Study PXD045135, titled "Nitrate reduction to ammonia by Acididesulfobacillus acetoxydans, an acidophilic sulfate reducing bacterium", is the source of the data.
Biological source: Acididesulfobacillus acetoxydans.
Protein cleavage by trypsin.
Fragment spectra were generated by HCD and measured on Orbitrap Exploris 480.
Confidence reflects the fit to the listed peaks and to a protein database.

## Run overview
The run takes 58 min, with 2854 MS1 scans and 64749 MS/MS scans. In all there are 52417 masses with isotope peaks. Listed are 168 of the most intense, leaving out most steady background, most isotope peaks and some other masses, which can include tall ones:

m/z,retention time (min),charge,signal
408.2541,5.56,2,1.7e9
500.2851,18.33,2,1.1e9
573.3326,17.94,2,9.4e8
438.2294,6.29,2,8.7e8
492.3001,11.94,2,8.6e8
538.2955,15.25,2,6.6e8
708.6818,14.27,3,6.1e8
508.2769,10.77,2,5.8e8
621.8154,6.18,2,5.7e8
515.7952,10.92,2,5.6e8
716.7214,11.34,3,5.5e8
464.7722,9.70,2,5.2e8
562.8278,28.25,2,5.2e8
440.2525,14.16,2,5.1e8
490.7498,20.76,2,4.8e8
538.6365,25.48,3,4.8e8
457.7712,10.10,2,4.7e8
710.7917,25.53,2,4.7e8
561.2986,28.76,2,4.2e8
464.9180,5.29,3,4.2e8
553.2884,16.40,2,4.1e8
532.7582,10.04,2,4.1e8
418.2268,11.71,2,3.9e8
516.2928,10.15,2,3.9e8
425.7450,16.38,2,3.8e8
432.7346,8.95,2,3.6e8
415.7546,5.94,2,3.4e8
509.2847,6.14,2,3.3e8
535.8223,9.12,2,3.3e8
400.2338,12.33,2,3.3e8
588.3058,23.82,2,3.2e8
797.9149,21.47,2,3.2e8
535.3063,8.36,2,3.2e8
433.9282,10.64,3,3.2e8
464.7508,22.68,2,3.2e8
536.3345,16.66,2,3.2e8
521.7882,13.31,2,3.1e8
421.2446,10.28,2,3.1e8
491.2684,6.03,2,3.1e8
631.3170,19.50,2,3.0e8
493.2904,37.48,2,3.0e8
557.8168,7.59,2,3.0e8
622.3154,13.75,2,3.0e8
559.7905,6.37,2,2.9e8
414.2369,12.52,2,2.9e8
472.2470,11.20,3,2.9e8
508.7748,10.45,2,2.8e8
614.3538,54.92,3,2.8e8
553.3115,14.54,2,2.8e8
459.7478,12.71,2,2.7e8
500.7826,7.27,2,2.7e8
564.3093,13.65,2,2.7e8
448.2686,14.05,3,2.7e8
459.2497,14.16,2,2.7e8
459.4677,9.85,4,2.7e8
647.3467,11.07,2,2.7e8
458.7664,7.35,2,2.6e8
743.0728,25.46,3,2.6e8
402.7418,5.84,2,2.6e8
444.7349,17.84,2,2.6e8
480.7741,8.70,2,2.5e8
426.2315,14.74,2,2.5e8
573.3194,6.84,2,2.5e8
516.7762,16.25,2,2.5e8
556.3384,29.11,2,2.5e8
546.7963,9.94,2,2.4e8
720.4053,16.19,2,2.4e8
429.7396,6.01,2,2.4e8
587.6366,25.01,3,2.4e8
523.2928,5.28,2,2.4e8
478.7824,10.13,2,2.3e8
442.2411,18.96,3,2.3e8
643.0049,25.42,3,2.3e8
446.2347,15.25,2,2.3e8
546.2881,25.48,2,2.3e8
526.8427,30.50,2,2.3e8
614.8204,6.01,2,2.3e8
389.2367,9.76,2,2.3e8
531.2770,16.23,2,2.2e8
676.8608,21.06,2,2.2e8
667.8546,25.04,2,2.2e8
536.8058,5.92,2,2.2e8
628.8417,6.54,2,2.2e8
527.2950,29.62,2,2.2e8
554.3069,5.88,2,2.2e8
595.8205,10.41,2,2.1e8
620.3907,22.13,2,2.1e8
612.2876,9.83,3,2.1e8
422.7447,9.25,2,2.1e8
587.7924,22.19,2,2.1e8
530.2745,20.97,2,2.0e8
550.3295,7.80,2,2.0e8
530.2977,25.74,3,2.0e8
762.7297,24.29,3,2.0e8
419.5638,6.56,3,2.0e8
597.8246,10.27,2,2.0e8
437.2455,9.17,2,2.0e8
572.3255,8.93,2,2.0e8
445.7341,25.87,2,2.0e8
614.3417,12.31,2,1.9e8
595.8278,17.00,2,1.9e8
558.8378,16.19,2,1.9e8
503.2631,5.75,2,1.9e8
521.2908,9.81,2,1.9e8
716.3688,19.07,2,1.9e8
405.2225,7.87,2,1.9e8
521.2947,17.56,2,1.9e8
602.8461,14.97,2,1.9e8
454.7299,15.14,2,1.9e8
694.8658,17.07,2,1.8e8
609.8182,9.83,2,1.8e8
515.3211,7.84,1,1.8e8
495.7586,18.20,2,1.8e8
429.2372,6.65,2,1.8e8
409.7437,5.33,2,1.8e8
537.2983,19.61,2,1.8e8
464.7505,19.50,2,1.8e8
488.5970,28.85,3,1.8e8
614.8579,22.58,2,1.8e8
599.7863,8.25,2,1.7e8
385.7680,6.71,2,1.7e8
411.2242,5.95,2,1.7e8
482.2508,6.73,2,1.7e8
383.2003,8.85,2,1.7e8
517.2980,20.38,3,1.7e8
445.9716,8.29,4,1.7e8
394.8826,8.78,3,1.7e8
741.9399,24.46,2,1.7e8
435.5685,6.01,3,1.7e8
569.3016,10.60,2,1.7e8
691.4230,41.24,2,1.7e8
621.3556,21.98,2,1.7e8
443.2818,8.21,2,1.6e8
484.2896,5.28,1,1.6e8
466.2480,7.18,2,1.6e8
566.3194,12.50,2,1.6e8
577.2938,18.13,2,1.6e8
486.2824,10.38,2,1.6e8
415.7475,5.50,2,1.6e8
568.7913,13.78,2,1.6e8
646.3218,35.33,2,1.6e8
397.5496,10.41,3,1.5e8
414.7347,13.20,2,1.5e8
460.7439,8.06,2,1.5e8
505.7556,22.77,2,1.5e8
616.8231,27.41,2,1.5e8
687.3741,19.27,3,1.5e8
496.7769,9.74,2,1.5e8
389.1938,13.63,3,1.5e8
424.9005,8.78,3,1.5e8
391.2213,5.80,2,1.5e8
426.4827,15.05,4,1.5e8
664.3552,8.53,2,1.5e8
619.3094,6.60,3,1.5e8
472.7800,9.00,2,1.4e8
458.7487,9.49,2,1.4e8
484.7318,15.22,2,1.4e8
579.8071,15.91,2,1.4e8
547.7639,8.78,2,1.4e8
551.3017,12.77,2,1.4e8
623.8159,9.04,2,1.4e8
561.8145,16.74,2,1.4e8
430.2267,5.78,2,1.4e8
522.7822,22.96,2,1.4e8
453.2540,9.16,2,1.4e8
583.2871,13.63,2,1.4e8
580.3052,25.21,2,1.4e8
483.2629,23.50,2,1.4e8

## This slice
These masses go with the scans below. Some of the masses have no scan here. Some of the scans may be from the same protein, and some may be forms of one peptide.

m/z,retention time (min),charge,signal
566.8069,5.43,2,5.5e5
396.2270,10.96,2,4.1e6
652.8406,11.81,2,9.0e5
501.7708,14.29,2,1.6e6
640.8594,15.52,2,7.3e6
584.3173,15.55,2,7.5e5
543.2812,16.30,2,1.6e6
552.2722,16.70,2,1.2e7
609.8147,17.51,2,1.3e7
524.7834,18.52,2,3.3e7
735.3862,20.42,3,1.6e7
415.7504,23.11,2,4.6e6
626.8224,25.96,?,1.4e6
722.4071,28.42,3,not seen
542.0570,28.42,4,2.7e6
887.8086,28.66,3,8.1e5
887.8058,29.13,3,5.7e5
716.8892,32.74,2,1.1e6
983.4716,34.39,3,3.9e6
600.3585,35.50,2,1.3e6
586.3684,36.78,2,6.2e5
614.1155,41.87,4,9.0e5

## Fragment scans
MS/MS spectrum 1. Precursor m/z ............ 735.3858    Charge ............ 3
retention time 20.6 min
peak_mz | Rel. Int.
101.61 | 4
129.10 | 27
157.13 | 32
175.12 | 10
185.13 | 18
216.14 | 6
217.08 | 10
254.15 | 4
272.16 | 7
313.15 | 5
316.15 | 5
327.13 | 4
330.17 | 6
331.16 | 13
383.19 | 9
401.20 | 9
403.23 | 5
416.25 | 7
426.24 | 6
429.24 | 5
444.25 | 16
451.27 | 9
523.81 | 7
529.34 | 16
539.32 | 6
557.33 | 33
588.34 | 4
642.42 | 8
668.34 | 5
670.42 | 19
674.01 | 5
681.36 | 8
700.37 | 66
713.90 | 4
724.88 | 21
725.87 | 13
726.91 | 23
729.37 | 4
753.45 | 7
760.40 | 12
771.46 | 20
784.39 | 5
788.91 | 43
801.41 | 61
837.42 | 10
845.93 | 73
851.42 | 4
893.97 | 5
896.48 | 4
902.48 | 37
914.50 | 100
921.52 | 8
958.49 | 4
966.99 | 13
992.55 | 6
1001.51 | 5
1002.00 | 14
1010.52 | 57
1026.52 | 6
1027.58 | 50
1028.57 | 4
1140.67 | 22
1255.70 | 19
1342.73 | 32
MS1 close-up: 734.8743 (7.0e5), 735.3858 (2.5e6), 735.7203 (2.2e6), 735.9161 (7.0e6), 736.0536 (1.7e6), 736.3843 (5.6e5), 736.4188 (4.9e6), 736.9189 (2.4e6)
What each peak is:
mz,ion
175.12,y1
451.27,y3
523.81,y8²⁺
588.34,y9²⁺
681.36,y11²⁺
724.88,y12²⁺
760.40,y13²⁺
788.91,y14²⁺
845.93,y15²⁺
902.48,y16²⁺
966.99,y17²⁺
1010.52,y18²⁺
674.01,y18³⁺
185.13,b2
272.16,b3
401.20,b4
837.42,y15-NH3²⁺
893.97,y16-NH3²⁺
958.49,y17-NH3²⁺
1001.51,y18-H2O²⁺
1002.00,y18-NH3²⁺
254.15,b3-H2O
383.19,b4-H2O
668.34,b7-NH3
157.13,a2
729.37,p-H2O³⁺
330.17,internal-LSE
Rank 1: ALSELNGASGEEKPVRDYLR (99%)
Apparently also in the isolation window: KSDLILTPAEVER, 2+, precursor 735.92. Ions: b2 216.14, b3 331.16, y3 403.23, b4 444.25, b5 557.33, b6 670.42, y6 700.37, b7 771.46, y7 801.41, y8 914.50, y9 1027.58, y10 1140.67, y11 1255.70, y12 1342.73

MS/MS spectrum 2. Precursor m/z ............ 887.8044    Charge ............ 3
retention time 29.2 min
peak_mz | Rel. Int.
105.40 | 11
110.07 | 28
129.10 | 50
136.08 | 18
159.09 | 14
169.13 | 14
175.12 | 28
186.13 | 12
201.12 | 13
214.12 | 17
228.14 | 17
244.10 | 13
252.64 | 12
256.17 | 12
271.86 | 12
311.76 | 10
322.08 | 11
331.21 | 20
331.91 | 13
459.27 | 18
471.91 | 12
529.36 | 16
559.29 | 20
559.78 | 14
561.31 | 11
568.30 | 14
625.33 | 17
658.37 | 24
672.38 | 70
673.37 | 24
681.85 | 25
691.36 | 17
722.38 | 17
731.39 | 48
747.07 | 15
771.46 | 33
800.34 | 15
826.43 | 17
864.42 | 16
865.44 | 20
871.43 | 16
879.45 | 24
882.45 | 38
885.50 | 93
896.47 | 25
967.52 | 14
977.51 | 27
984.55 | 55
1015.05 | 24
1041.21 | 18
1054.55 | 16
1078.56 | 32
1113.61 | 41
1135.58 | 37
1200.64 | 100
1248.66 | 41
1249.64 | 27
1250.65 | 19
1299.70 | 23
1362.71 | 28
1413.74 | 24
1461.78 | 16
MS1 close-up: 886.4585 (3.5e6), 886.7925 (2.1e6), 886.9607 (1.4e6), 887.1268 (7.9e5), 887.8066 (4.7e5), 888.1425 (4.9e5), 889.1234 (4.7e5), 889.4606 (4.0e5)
What each peak is:
mz,ion
175.12,y1
331.21,y3
459.27,y4
672.38,y6
771.46,y7
885.50,y8
984.55,y9
1113.61,y10
1200.64,y11
1299.70,y12
1413.74,y13
864.42,b7
977.51,b8
1078.56,b9
1135.58,b10
1248.66,b11
1362.71,b12
681.85,b12²⁺
1461.78,b13
731.39,b13²⁺
559.29,b10-H2O²⁺
559.78,b10-NH3²⁺
722.38,b13-H2O²⁺
186.13,internal-NV-CO
214.12,internal-NV
228.14,internal-NL
244.10,internal-EN
136.08,imm Y
Rank 1: VRYTTENLTGLNVSEVNVNVQGVR (99%)

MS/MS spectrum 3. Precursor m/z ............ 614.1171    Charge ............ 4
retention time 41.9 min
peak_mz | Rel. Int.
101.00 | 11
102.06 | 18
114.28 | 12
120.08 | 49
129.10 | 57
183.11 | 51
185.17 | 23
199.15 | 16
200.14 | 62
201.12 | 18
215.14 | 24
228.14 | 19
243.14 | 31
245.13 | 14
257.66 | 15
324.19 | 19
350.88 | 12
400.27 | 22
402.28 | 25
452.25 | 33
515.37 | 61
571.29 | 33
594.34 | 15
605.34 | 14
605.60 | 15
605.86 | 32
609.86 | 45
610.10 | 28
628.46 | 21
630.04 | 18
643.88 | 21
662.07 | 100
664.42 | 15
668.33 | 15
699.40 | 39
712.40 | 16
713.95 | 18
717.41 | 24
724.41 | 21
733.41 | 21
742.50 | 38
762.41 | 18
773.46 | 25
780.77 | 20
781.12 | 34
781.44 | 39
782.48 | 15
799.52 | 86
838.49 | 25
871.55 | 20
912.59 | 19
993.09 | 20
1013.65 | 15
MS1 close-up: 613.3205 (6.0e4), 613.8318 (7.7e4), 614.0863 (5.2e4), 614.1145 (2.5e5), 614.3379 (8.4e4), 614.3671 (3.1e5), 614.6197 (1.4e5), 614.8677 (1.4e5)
What each peak is:
mz,ion
402.28,y3
515.37,y4
628.46,y5
742.50,y6
799.52,y7
400.27,y7²⁺
1013.65,y9
662.07,y18³⁺
228.14,b2
129.10,y1-H2O
605.86,y11-NH3²⁺
324.19,b3-NH3
452.25,b4-H2O
605.34,b11-NH3²⁺
762.41,b14-H2O²⁺
200.14,a2
609.86,p-NH3⁴⁺
199.15,internal-VV
215.14,internal-TL
243.14,internal-LE
245.13,internal-PF
102.06,imm E
120.08,imm F
Rank 1: QVLEPFADKVVVDTLGNLIVRK (90%)

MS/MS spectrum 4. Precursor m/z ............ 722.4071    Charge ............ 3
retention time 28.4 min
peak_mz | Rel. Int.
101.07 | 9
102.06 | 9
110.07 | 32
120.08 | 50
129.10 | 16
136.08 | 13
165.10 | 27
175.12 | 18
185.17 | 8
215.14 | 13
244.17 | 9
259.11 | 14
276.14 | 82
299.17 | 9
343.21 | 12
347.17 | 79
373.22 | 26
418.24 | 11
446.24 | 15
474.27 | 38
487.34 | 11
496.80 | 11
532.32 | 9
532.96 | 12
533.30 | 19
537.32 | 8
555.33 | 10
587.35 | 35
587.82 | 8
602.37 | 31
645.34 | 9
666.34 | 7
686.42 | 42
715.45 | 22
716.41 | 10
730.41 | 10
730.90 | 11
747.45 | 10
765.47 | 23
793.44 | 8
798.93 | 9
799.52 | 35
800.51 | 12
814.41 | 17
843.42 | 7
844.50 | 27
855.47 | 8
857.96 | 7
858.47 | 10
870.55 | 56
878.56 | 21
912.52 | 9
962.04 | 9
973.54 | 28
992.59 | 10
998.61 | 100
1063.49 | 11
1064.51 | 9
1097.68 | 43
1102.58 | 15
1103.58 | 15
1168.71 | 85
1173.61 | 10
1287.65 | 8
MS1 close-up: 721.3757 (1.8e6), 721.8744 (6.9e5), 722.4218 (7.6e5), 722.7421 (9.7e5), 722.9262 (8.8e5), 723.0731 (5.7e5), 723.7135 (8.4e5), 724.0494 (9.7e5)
What each peak is:
mz,ion
175.12,y1
487.34,y4
244.17,y4²⁺
602.37,y5
715.45,y6
844.50,y7
973.54,y8
1102.58,y9
1173.61,y10
1287.65,y11
855.47,y15²⁺
962.04,y17²⁺
555.33,b5
765.47,b7
878.56,b8
992.59,b9
496.80,b9²⁺
532.32,b10²⁺
537.32,b5-H2O
747.45,b7-H2O
102.06,a1
215.14,a2
716.41,p-H2O³⁺
299.17,internal-LNA
1103.58,y9+i
Rank 1: EIGRVPLLNAEEEIDLAKR (99%)
Apparently also in the isolation window: FQAVQALVLTPTR, 2+, precursor 722.43. Ions: b2 276.14, b3 347.17, y3 373.22, b4 446.24, y4 474.27, y5 587.35, b6 645.34, y6 686.42, y8 870.55, y9 998.61, y10 1097.68, y11 1168.71

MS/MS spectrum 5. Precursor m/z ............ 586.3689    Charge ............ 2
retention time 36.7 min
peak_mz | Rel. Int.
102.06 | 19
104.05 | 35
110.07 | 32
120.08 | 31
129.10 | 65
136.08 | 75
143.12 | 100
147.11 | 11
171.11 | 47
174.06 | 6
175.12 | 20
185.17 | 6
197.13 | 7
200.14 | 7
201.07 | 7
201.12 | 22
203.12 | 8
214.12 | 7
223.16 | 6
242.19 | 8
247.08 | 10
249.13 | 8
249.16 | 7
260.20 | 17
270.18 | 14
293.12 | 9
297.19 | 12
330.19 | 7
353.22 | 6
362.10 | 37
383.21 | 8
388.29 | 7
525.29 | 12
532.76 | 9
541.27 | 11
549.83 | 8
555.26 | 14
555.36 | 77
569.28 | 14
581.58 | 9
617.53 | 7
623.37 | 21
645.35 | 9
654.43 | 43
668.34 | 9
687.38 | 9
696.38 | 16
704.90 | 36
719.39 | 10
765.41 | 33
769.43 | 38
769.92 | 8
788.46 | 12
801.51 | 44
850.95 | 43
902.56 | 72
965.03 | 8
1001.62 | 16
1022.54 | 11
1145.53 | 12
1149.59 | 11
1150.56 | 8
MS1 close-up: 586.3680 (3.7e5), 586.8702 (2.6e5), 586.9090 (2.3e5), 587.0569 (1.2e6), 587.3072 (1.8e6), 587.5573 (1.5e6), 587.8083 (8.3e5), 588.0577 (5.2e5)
What each peak is:
mz,ion
175.12,y1
555.36,y5
654.43,y6
801.51,y7
902.56,y8
1001.62,y9
171.11,b2
270.18,b3
353.22,b4-H2O
143.12,a2
242.19,a3
120.08,imm F
Rank 1: GLVTFVPGLLR (99%)

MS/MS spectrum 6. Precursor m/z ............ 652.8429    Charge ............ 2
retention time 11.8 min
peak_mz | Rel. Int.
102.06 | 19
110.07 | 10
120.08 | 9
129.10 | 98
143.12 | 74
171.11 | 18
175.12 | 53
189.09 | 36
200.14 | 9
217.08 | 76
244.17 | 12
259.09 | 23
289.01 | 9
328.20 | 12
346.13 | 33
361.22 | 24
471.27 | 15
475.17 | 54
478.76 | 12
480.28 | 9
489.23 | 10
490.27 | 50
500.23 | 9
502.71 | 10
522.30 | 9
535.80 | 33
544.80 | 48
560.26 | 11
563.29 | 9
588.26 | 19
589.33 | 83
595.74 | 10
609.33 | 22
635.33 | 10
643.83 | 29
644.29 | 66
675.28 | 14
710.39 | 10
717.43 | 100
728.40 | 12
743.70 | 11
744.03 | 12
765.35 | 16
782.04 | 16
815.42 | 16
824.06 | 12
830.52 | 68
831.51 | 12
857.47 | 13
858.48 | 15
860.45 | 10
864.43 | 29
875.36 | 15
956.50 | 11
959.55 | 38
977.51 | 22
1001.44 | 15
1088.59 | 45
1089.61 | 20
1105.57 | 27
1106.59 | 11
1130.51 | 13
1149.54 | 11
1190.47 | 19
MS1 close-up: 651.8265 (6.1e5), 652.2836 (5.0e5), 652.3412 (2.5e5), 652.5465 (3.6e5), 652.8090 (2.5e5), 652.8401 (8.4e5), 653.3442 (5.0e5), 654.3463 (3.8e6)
What each peak is:
mz,ion
175.12,y1
361.22,y3
490.27,y4
589.33,y5
717.43,y6
830.52,y7
959.55,y8
480.28,y8²⁺
1088.59,y9
544.80,y9²⁺
609.33,y10²⁺
217.08,b2
346.13,b3
475.17,b4
588.26,b5
815.42,b7
471.27,y8-H2O²⁺
535.80,y9-H2O²⁺
189.09,a2
560.26,a5
259.09,internal-EE
102.06,imm E
Rank 1: SEEELKVESVR (99%)

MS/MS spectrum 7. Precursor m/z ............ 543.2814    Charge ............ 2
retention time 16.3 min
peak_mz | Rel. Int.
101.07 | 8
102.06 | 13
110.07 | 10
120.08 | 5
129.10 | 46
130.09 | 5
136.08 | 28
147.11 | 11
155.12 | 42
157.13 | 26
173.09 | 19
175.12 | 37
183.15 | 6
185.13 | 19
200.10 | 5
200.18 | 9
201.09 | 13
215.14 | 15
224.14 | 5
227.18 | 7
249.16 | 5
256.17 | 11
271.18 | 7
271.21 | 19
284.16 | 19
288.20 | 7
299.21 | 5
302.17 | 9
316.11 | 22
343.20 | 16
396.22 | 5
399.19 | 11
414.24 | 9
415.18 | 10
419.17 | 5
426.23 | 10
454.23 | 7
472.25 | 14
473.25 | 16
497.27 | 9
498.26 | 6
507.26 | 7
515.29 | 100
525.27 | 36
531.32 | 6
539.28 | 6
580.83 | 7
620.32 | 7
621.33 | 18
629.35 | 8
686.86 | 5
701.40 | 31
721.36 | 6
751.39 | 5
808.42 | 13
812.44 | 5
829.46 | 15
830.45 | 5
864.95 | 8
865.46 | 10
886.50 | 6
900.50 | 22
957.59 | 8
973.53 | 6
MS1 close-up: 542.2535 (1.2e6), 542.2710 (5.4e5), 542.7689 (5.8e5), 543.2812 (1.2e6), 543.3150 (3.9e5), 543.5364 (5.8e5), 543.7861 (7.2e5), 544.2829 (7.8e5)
What each peak is: none
Rank 1: no peptide assigned

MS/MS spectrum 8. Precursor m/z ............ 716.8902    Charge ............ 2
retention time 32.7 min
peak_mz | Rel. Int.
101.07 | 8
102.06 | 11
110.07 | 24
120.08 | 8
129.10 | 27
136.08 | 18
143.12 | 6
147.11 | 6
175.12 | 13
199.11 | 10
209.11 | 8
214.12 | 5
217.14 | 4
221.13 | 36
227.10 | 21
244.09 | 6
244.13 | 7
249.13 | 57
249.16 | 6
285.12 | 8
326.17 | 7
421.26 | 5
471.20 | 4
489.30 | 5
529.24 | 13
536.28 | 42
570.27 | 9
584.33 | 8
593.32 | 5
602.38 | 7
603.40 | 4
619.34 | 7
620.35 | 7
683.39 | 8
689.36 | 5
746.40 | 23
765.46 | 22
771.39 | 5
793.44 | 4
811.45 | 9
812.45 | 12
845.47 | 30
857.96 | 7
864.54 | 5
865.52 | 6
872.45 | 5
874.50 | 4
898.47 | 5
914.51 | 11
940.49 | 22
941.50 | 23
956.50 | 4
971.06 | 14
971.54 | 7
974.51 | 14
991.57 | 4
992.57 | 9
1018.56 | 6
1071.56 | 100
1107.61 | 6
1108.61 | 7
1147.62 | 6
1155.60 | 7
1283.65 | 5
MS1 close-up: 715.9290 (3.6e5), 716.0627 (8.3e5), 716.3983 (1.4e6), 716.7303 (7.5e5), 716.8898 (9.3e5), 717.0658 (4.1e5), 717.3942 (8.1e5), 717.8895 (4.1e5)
What each peak is:
mz,ion
175.12,y1
746.40,y7
845.47,y8
974.51,y9
1071.56,y10
536.28,y10²⁺
249.13,b2
956.50,y9-H2O
221.13,a2
199.11,internal-PE-CO
227.10,internal-PE
244.13,internal-VGS
326.17,internal-PEV
102.06,imm E
120.08,imm F
Rank 1: TFIPEVGSAWAVR (99%)
Apparently also in the isolation window: GLLHYVGAEVDQVYLDKVK, 3+, precursor 716.06. Ions: y1 147.11, b4 421.26, y4 489.30, b5 584.33, b6 683.39, y6 765.46, b8 811.45, b9 940.49, y9 1107.61

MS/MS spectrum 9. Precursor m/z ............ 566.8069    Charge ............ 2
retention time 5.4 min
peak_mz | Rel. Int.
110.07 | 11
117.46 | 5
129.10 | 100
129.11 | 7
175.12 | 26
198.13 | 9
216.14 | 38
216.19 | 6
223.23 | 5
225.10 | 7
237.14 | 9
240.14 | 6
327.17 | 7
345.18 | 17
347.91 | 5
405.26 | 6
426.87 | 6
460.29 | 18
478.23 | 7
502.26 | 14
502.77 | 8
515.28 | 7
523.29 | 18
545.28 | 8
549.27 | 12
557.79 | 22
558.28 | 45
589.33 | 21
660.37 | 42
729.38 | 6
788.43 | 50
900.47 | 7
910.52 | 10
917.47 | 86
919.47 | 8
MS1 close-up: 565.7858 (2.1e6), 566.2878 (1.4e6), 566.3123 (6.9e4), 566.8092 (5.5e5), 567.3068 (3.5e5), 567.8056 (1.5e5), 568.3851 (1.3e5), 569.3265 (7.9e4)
What each peak is:
mz,ion
175.12,y1
460.29,y4
589.33,y5
660.37,y6
788.43,y7
917.47,y8
523.29,y9²⁺
216.14,b2
345.18,b3
198.13,b2-H2O
327.17,b3-H2O
129.11,imm R
Rank 1: SKEQAESVVR (99%)

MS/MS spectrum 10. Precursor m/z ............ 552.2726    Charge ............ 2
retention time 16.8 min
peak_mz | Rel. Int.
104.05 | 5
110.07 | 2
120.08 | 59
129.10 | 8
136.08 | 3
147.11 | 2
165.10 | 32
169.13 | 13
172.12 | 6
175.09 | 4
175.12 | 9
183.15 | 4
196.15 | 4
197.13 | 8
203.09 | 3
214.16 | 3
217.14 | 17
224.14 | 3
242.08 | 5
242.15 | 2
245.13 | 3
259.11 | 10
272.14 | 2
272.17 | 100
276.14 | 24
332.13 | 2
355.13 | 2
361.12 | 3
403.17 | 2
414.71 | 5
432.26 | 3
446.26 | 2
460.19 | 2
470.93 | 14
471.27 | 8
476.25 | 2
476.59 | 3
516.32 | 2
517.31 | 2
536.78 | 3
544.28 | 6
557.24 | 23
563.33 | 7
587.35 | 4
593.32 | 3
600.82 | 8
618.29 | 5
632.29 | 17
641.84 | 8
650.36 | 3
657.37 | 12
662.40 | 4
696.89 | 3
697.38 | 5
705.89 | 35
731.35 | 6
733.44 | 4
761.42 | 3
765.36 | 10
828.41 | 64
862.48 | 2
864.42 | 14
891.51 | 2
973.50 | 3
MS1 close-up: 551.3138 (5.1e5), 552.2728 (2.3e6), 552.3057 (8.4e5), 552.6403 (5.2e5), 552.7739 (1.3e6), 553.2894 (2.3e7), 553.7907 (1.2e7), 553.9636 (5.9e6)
What each peak is:
mz,ion
175.12,y1
272.17,y2
632.29,y6
731.35,y7
828.41,y8
414.71,y8²⁺
276.14,b2
259.11,b2-NH3
169.13,internal-PV-CO
197.13,internal-PV
361.12,internal-GGMD
557.24,internal-PVGGMD
104.05,imm M
120.08,imm F
Rank 1: FQPVGGMDPR (99%)
Apparently also in the isolation window: MAEAIAAGIQK, 2+, precursor 551.80. Ions: y1 147.11, b2 203.09, b3 332.13, b4 403.17, y5 516.32, y6 587.35

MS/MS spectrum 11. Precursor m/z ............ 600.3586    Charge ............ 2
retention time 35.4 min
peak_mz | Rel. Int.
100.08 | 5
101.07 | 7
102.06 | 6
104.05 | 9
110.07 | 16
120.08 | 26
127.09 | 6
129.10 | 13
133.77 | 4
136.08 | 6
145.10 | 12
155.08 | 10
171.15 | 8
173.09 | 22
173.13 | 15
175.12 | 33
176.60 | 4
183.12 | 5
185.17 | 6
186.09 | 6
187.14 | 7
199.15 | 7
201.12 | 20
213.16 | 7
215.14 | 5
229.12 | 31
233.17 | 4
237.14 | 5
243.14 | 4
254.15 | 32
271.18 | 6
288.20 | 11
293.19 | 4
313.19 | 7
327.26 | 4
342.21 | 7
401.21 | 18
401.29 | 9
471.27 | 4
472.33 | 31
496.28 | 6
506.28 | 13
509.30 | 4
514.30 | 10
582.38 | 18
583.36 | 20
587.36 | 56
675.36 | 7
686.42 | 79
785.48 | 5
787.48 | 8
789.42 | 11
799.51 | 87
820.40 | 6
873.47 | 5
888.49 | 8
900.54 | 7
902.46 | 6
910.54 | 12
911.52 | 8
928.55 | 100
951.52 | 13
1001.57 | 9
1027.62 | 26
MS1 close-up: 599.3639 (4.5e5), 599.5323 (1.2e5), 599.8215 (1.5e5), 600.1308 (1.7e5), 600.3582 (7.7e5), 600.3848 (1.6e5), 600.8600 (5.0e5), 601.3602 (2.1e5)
What each peak is:
mz,ion
175.12,y1
288.20,y2
401.29,y3
472.33,y4
587.36,y5
686.42,y6
799.51,y7
928.55,y8
1027.62,y9
173.09,b2
401.21,b4
271.18,y2-NH3
910.54,y8-H2O
911.52,y8-NH3
155.08,b2-H2O
254.15,b3-H2O
496.28,b5-H2O
145.10,a2
173.13,internal-TV-CO
183.12,internal-TV-H2O
185.17,internal-LV-CO
201.12,internal-TV
213.16,internal-LV
215.14,internal-EL-CO
229.12,internal-VE
243.14,internal-EL
102.06,imm E
Rank 1: ATVELVDALLR (99%)

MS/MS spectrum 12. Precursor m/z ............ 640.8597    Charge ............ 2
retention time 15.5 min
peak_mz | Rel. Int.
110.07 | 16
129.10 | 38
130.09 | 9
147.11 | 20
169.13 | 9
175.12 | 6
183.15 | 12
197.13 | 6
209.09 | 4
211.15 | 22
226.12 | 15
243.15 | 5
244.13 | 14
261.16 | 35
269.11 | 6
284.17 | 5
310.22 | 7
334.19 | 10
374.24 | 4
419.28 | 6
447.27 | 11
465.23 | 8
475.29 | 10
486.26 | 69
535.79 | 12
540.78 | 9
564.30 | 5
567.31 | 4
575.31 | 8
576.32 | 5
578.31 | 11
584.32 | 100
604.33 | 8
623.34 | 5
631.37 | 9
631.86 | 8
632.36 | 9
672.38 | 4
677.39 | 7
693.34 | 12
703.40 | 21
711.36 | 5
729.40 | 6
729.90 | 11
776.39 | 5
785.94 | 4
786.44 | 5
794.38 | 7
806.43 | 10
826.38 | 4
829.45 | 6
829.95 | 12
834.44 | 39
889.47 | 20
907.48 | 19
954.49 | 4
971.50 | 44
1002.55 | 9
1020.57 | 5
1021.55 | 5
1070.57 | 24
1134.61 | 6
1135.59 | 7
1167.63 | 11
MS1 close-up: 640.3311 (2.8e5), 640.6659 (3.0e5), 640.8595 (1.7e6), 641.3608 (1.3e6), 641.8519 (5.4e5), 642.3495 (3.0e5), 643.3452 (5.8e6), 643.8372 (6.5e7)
What each peak is:
mz,ion
147.11,y1
261.16,y2
374.24,y3
475.29,y4
604.33,y5
703.40,y6
834.44,y7
971.50,y8
486.26,y8²⁺
1070.57,y9
535.79,y9²⁺
1167.63,y10
584.32,y10²⁺
211.15,b2
310.22,b3
447.27,b4
578.31,b5
677.39,b6
806.43,b7
907.48,b8
1020.57,b9
1134.61,b10
129.10,y1-H2O
130.09,y1-NH3
243.15,y2-H2O
244.13,y2-NH3
575.31,y10-H2O²⁺
889.47,b8-H2O
1002.55,b9-H2O
183.15,a2
419.28,a4
631.86,p-H2O²⁺
169.13,internal-PV-CO
197.13,internal-PV
269.11,internal-HM
334.19,internal-PVH
465.23,internal-PVHM
564.30,internal-PVHMV
693.34,internal-PVHMVE
110.07,imm H
632.36,p-H2O²⁺+i
Rank 1: IPVHMVETINK (99%)

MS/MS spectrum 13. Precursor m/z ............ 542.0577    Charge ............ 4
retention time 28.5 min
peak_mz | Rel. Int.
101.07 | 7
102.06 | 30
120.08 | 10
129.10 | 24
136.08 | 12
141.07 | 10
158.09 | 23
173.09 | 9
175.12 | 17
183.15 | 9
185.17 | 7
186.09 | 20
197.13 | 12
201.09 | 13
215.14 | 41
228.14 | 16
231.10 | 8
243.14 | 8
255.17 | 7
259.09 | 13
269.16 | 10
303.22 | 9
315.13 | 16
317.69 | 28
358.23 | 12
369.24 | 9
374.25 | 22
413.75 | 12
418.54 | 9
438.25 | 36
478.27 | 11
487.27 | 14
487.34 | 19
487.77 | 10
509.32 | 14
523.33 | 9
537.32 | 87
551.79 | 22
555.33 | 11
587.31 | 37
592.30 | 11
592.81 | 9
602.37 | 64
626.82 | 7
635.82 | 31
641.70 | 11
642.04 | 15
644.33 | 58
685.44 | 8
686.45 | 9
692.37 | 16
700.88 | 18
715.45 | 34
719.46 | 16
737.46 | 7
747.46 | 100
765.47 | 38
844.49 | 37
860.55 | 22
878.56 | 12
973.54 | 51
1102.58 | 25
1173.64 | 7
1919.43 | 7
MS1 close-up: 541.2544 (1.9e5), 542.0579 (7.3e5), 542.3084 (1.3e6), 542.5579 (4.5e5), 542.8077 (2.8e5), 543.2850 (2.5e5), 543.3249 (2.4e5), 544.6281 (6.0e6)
Same neutral mass as scan 4, at another charge and at about the same time. Recurring here: that scan's b8, y1, y4, y5, y6, y7, y8 and y9.
What each peak is:
mz,ion
175.12,y1
303.22,y2
374.25,y3
487.34,y4
602.37,y5
715.45,y6
358.23,y6²⁺
844.49,y7
973.54,y8
1102.58,y9
551.79,y9²⁺
587.31,y10²⁺
644.33,y11²⁺
700.88,y12²⁺
641.70,y17³⁺
243.14,b2
555.33,b5
765.47,b7
878.56,b8
158.09,y1-NH3
413.75,y7-H2O²⁺
478.27,y8-H2O²⁺
635.82,y11-NH3²⁺
692.37,y12-NH3²⁺
438.25,b4-H2O
537.32,b5-H2O
269.16,b5-H2O²⁺
317.69,b6-H2O²⁺
747.46,b7-H2O
860.55,b8-H2O
102.06,a1
215.14,a2
173.09,internal-AE-CO
186.09,internal-NA
197.13,internal-VP
201.09,internal-AE
228.14,internal-LN
231.10,internal-EE-CO
259.09,internal-EE
315.13,internal-NAE
642.04,y17³⁺+i
Rank 1: EIGRVPLLNAEEEIDLAKR (99%)

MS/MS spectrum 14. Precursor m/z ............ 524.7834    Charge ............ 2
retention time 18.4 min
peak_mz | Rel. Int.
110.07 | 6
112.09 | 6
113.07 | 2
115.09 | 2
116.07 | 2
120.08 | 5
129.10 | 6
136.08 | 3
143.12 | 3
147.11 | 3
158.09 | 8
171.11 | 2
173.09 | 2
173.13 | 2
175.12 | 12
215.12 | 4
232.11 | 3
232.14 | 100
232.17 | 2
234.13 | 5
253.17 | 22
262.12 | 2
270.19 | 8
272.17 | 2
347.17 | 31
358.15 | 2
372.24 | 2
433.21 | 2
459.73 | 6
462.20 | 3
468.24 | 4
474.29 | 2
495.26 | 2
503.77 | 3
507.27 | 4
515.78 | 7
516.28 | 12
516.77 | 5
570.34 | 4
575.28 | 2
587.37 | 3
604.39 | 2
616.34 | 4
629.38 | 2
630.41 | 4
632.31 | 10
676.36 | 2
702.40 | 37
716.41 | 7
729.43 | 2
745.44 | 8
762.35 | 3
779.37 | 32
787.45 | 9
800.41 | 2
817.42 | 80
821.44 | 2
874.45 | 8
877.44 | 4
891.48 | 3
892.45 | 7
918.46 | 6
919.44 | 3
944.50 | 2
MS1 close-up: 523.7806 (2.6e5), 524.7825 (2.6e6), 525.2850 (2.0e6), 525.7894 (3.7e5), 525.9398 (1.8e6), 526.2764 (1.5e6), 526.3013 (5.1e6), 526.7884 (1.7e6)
What each peak is:
mz,ion
175.12,y1
232.14,y2
347.17,y3
462.20,y4
575.28,y5
632.31,y6
779.37,y7
468.24,y8²⁺
270.19,b2
587.37,b5
702.40,b6
817.42,b7
874.45,b8
158.09,y1-NH3
215.12,y2-NH3
762.35,y7-NH3
459.73,y8-NH3²⁺
253.17,b2-NH3
570.34,b5-NH3
515.78,p-H2O²⁺
516.28,p-NH3²⁺
143.12,internal-GL-CO
171.11,internal-GL
433.21,internal-FGLD
112.09,imm R-NH3
120.08,imm F
Rank 1: LRFGLDDGR (99%)

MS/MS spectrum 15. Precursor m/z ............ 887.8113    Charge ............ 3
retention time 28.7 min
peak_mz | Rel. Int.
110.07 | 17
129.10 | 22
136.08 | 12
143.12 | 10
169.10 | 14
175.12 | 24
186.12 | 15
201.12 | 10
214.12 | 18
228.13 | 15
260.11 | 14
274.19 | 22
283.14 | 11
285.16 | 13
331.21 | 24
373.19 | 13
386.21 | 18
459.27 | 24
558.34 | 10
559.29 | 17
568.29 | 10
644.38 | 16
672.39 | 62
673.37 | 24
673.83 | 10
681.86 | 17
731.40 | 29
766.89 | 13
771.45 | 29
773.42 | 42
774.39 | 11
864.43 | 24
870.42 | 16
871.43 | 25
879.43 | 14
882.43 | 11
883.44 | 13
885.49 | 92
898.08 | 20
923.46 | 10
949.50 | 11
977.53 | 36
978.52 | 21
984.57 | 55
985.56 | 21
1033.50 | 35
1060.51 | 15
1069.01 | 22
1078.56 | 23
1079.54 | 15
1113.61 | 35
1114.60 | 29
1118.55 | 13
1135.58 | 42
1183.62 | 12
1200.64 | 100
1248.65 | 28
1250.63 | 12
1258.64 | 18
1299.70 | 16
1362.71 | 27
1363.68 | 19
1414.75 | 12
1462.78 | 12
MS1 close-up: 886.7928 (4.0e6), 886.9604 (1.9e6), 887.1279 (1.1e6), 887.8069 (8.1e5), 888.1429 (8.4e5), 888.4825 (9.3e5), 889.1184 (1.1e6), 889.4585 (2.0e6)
Same precursor as scan 2 and at about the same time. Shared peaks include that scan's y4, y6, y7, y8, y9, y10, y11 and y12.
What each peak is:
mz,ion
175.12,y1
274.19,y2
331.21,y3
459.27,y4
558.34,y5
672.39,y6
771.45,y7
885.49,y8
984.57,y9
1113.61,y10
1200.64,y11
1299.70,y12
864.43,b7
1078.56,b9
1135.58,b10
568.29,b10²⁺
1248.65,b11
1362.71,b12
681.86,b12²⁺
731.40,b13²⁺
1183.62,y11-NH3
1118.55,b10-NH3
559.29,b10-H2O²⁺
186.12,internal-NV-CO
214.12,internal-NV
228.13,internal-NL
285.16,internal-GLN
386.21,internal-NLTG
136.08,imm Y
Rank 1: VRYTTENLTGLNVSEVNVNVQGVR (99%)

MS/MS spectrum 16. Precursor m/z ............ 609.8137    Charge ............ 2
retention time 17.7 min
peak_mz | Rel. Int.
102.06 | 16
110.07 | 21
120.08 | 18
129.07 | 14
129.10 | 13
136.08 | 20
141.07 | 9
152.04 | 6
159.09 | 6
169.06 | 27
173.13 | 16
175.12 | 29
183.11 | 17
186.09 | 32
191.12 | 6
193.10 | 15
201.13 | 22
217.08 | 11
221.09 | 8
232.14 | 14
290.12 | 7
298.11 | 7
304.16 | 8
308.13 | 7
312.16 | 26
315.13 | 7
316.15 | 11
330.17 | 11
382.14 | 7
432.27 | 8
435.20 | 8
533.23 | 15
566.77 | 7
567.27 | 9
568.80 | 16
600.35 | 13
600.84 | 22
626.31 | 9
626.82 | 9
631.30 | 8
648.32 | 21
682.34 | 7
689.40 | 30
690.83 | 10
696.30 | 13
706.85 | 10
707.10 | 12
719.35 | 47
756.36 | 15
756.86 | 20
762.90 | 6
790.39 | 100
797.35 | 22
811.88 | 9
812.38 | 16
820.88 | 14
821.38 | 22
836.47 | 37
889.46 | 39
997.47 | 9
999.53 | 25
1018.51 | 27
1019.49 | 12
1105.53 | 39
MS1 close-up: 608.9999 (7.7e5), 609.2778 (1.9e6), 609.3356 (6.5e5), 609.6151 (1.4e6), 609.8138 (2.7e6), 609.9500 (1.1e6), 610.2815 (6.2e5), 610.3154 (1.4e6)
What each peak is:
mz,ion
175.12,y1
304.16,y2
435.20,y3
648.32,y5
719.35,y6
790.39,y7
889.46,y8
1018.51,y9
1105.53,y10
201.13,b2
330.17,b3
183.11,b2-H2O
312.16,b3-H2O
173.13,a2
316.15,internal-SEV
102.06,imm E
Rank 1: ISEVAANVMER (99%)
Apparently also in the isolation window: GQEMEDHYFGSLKER, 3+, precursor 609.28. Ions: b2 186.09, b3 315.13, y6 689.40, y7 836.47, y8 999.53

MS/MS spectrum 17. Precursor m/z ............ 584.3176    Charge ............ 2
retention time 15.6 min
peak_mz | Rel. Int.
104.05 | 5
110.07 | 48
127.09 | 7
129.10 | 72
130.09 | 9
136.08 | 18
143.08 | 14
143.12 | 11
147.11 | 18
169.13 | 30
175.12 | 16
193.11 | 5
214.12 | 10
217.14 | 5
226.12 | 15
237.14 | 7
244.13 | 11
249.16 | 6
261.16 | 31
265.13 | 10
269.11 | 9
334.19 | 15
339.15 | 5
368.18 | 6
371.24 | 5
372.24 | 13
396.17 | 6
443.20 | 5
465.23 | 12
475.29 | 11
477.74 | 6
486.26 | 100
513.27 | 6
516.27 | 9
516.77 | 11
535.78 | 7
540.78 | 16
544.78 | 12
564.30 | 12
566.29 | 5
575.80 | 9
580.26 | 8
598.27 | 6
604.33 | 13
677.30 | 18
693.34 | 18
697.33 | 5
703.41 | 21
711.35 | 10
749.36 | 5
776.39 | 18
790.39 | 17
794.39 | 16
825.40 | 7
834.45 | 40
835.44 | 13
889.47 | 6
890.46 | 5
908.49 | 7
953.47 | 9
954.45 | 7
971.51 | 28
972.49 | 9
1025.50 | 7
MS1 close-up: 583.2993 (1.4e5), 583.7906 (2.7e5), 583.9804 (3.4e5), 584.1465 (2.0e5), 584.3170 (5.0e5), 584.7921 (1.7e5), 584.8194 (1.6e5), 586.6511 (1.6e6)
Relative to scan 12, the neutral mass is about 113.08 Da lighter. The peaks in common include scan 12's y2, y4, y5, y6, y7, y8, y8²⁺ and y9²⁺. Shifted by that mass: that scan's b4 to 334.19 (b3 here), b5 to 465.23 (b4 here), b6 to 564.30 (b5 here), b7 to 693.34 (b6 here), b8 to 794.39 (b7 here).
What each peak is:
mz,ion
147.11,y1
261.16,y2
475.29,y4
604.33,y5
703.41,y6
834.45,y7
971.51,y8
486.26,y8²⁺
535.78,y9²⁺
334.19,b3
465.23,b4
564.30,b5
693.34,b6
794.39,b7
129.10,y1-H2O
130.09,y1-NH3
244.13,y2-NH3
477.74,y8-NH3²⁺
776.39,b7-H2O
889.47,b8-H2O
169.13,a2
575.80,p-NH3²⁺
237.14,internal-VH
269.11,internal-HM
368.18,internal-VHM
104.05,imm M
110.07,imm H
Rank 1: PVHMVETINK (99%)

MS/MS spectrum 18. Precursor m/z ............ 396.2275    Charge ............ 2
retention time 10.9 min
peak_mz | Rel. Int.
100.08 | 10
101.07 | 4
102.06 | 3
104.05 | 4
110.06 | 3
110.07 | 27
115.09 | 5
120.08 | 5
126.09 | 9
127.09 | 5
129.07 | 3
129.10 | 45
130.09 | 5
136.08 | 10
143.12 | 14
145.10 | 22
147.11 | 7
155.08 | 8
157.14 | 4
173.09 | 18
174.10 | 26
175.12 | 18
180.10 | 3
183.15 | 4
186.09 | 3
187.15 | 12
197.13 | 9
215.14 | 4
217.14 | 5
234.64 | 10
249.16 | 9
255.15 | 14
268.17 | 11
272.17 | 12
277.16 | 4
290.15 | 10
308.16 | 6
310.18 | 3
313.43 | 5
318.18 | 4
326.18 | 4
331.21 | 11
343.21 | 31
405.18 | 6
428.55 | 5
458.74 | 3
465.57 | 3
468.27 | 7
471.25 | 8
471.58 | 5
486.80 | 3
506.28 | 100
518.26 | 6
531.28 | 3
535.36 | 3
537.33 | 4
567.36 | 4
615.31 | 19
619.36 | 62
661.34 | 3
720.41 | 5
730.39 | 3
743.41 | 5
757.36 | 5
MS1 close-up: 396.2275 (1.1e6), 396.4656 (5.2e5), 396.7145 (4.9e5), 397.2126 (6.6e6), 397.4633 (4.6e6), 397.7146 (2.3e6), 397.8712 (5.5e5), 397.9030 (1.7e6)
What each peak is:
mz,ion
175.12,y1
272.17,y2
343.21,y3
506.28,y4
619.36,y5
310.18,y5²⁺
720.41,y6
173.09,b2
255.15,y2-NH3
326.18,y3-NH3
155.08,b2-H2O
268.17,b3-H2O
145.10,a2
187.15,internal-TL-CO
197.13,internal-TL-H2O
215.14,internal-TL
249.16,internal-LY-CO
277.16,internal-LY
136.08,imm Y
Rank 1: ATLYAPR (99%)

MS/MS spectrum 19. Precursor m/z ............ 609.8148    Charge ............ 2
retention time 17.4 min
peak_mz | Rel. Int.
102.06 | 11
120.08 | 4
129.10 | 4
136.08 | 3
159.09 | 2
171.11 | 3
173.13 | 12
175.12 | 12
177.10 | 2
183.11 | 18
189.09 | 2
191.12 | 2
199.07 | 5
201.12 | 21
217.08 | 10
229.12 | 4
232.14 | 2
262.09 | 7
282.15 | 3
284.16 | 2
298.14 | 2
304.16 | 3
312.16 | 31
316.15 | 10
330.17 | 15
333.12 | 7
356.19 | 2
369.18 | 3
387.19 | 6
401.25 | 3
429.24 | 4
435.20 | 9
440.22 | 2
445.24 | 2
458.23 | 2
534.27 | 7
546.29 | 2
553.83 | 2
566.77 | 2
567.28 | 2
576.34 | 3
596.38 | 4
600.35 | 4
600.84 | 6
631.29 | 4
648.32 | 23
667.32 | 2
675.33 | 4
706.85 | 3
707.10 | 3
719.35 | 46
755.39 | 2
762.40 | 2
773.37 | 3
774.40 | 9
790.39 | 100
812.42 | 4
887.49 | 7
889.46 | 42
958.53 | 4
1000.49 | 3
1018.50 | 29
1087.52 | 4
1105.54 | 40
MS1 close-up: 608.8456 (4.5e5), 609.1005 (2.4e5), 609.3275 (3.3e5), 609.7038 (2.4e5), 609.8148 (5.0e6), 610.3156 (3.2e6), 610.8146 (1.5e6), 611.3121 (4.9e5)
The same precursor as scan 16 and at about the same time. Recurring here: that scan's y2, y3, y5, y6, y7, y8, y9 and y10.
What each peak is:
mz,ion
175.12,y1
304.16,y2
435.20,y3
534.27,y4
648.32,y5
719.35,y6
790.39,y7
889.46,y8
445.24,y8²⁺
1018.50,y9
1105.54,y10
201.12,b2
330.17,b3
429.24,b4
631.29,y5-NH3
316.15,y5-NH3²⁺
773.37,y7-NH3
387.19,y7-NH3²⁺
1000.49,y9-H2O
1087.52,y10-H2O
183.11,b2-H2O
312.16,b3-H2O
173.13,a2
171.11,internal-VA
189.09,internal-SE-CO
199.07,internal-SE-H2O
217.08,internal-SE
229.12,internal-EV
356.19,internal-VAAN
102.06,imm E
Rank 1: ISEVAANVMER (99%)

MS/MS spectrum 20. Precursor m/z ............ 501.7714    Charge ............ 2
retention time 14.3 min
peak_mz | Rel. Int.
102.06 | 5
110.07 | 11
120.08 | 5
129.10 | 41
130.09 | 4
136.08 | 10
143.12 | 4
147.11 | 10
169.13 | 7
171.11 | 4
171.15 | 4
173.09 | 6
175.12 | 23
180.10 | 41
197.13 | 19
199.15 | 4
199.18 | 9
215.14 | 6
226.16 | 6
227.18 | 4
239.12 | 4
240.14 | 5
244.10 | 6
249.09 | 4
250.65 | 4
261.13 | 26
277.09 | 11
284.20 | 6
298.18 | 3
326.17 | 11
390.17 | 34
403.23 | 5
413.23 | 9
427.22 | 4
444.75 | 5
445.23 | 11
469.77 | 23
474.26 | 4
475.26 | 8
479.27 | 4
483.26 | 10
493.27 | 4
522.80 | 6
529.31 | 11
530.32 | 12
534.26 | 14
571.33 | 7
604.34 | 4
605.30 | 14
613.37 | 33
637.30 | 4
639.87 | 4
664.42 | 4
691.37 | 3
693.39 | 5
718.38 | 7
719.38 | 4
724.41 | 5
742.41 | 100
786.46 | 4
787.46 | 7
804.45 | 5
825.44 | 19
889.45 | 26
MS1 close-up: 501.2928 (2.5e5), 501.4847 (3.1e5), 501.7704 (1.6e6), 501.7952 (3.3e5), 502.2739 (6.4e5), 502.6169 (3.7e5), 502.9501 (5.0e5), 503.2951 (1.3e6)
What each peak is:
mz,ion
175.12,y1
403.23,y3
250.65,y4²⁺
613.37,y5
742.41,y6
889.45,y7
445.23,y7²⁺
261.13,b2
390.17,b3
483.26,y4-NH3
298.18,y5-H2O²⁺
724.41,y6-H2O
413.23,y7-CH4SO²⁺
197.13,b2-CH4SO
326.17,b3-CH4SO
469.77,p-CH4SO²⁺
102.06,imm E
Rank 1: IM[Oxidation]EIPVER (99%)

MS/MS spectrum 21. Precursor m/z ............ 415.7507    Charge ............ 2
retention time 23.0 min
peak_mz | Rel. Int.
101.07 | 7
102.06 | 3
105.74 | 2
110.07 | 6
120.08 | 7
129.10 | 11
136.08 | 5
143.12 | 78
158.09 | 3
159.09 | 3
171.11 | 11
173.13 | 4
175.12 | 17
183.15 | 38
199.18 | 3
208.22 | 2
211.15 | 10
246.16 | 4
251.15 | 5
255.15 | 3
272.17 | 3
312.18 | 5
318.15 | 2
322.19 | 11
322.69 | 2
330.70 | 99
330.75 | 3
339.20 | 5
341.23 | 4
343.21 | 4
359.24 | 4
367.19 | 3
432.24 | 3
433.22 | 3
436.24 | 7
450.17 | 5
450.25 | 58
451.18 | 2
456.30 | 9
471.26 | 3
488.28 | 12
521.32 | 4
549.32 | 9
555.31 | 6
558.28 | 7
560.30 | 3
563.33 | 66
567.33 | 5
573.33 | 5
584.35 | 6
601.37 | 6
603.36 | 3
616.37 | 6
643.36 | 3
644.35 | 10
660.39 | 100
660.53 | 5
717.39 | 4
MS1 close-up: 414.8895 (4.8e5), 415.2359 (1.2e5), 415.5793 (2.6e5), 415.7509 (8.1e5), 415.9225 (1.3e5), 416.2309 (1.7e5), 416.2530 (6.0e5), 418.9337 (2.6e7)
What each peak is:
mz,ion
175.12,y1
322.19,y2
450.25,y3
563.33,y4
660.39,y5
330.70,y5²⁺
171.11,b2
158.09,y1-NH3
432.24,y3-H2O
433.22,y3-NH3
643.36,y5-NH3
143.12,a2
183.15,internal-IP-CO
211.15,internal-IP
339.20,internal-PLQ
101.07,imm Q
120.08,imm F
Rank 1: GIPLQFR (99%)
Apparently also in the isolation window: RALMTALEIAR, 3+, precursor 415.58. Ions: y2 246.16, b3 341.23, y3 359.24, y4 488.28, b5 573.33, y5 601.37, b6 644.35

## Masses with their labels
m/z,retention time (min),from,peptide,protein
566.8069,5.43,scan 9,SKEQAESVVR,"Peptidase M42, domain 2 (A0A8S0WGH0)"
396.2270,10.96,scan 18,ATLYAPR,"Peptidase M42, domain 2 (A0A8S0WGH0)"
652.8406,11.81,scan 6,SEEELKVESVR,sigA
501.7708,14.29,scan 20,IM[Oxidation]EIPVER,sigA
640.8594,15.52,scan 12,IPVHMVETINK,sigA
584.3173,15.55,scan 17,PVHMVETINK,sigA
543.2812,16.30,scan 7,unknown,-
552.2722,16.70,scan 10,FQPVGGMDPR,"Peptidase M42, domain 2 (A0A8S0WGH0)"
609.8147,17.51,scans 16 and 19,ISEVAANVMER,Asp23 family (A0A8S0XCQ5)
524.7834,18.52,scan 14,LRFGLDDGR,sigA
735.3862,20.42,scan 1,ALSELNGASGEEKPVRDYLR,"Peptidase M42, domain 2 (A0A8S0WGH0)"
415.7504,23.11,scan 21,GIPLQFR,"Peptidase M42, domain 2 (A0A8S0WGH0)"
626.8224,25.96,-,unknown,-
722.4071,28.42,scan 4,EIGRVPLLNAEEEIDLAKR,sigA
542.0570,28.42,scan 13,EIGRVPLLNAEEEIDLAKR,sigA
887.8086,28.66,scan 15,VRYTTENLTGLNVSEVNVNVQGVR,Asp23 family (A0A8S0XCQ5)
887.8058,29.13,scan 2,VRYTTENLTGLNVSEVNVNVQGVR,Asp23 family (A0A8S0XCQ5)
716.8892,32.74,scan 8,TFIPEVGSAWAVR,23S rRNA (Uracil(1939)-C(5))-methyltransferase RlmD (A0A8S0X6B6)
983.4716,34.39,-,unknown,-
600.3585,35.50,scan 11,ATVELVDALLR,"Peptidase M42, domain 2 (A0A8S0WGH0)"
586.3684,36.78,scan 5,GLVTFVPGLLR,23S rRNA (Uracil(1939)-C(5))-methyltransferase RlmD (A0A8S0X6B6)
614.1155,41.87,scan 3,QVLEPFADKVVVDTLGNLIVRK,"Peptidase M42, domain 2 (A0A8S0WGH0)"

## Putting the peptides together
- Scans 1, 3, 9, 10, 11, 18 and 21: 7 peptides of Peptidase M42, domain 2 (DEACI_2552, A0A8S0WGH0). These scans cover residues 5-46, 79-88, 136-145, 252-258, 271-277 and 322-332 of its 338 residues.
- Scans 2, 15, 16 and 19: 2 peptides of Asp23 family (DEACI_0845, A0A8S0XCQ5). These scans cover residues 81-115 of its 118 residues.
- Scans 4, 6, 12, 13, 14, 17 and 20: 6 peptides of RNA polymerase sigma factor SigA (sigA, A0A8S0Y4Z0). These scans cover residues 22-32, 132-150, 235-245, 269-276 and 344-352 of its 395 residues.
- Scans 5 and 8: 2 peptides of 23S rRNA (Uracil(1939)-C(5))-methyltransferase RlmD (DEACI_2851, A0A8S0X6B6). These scans cover residues 218-228 and 428-440 of its 638 residues.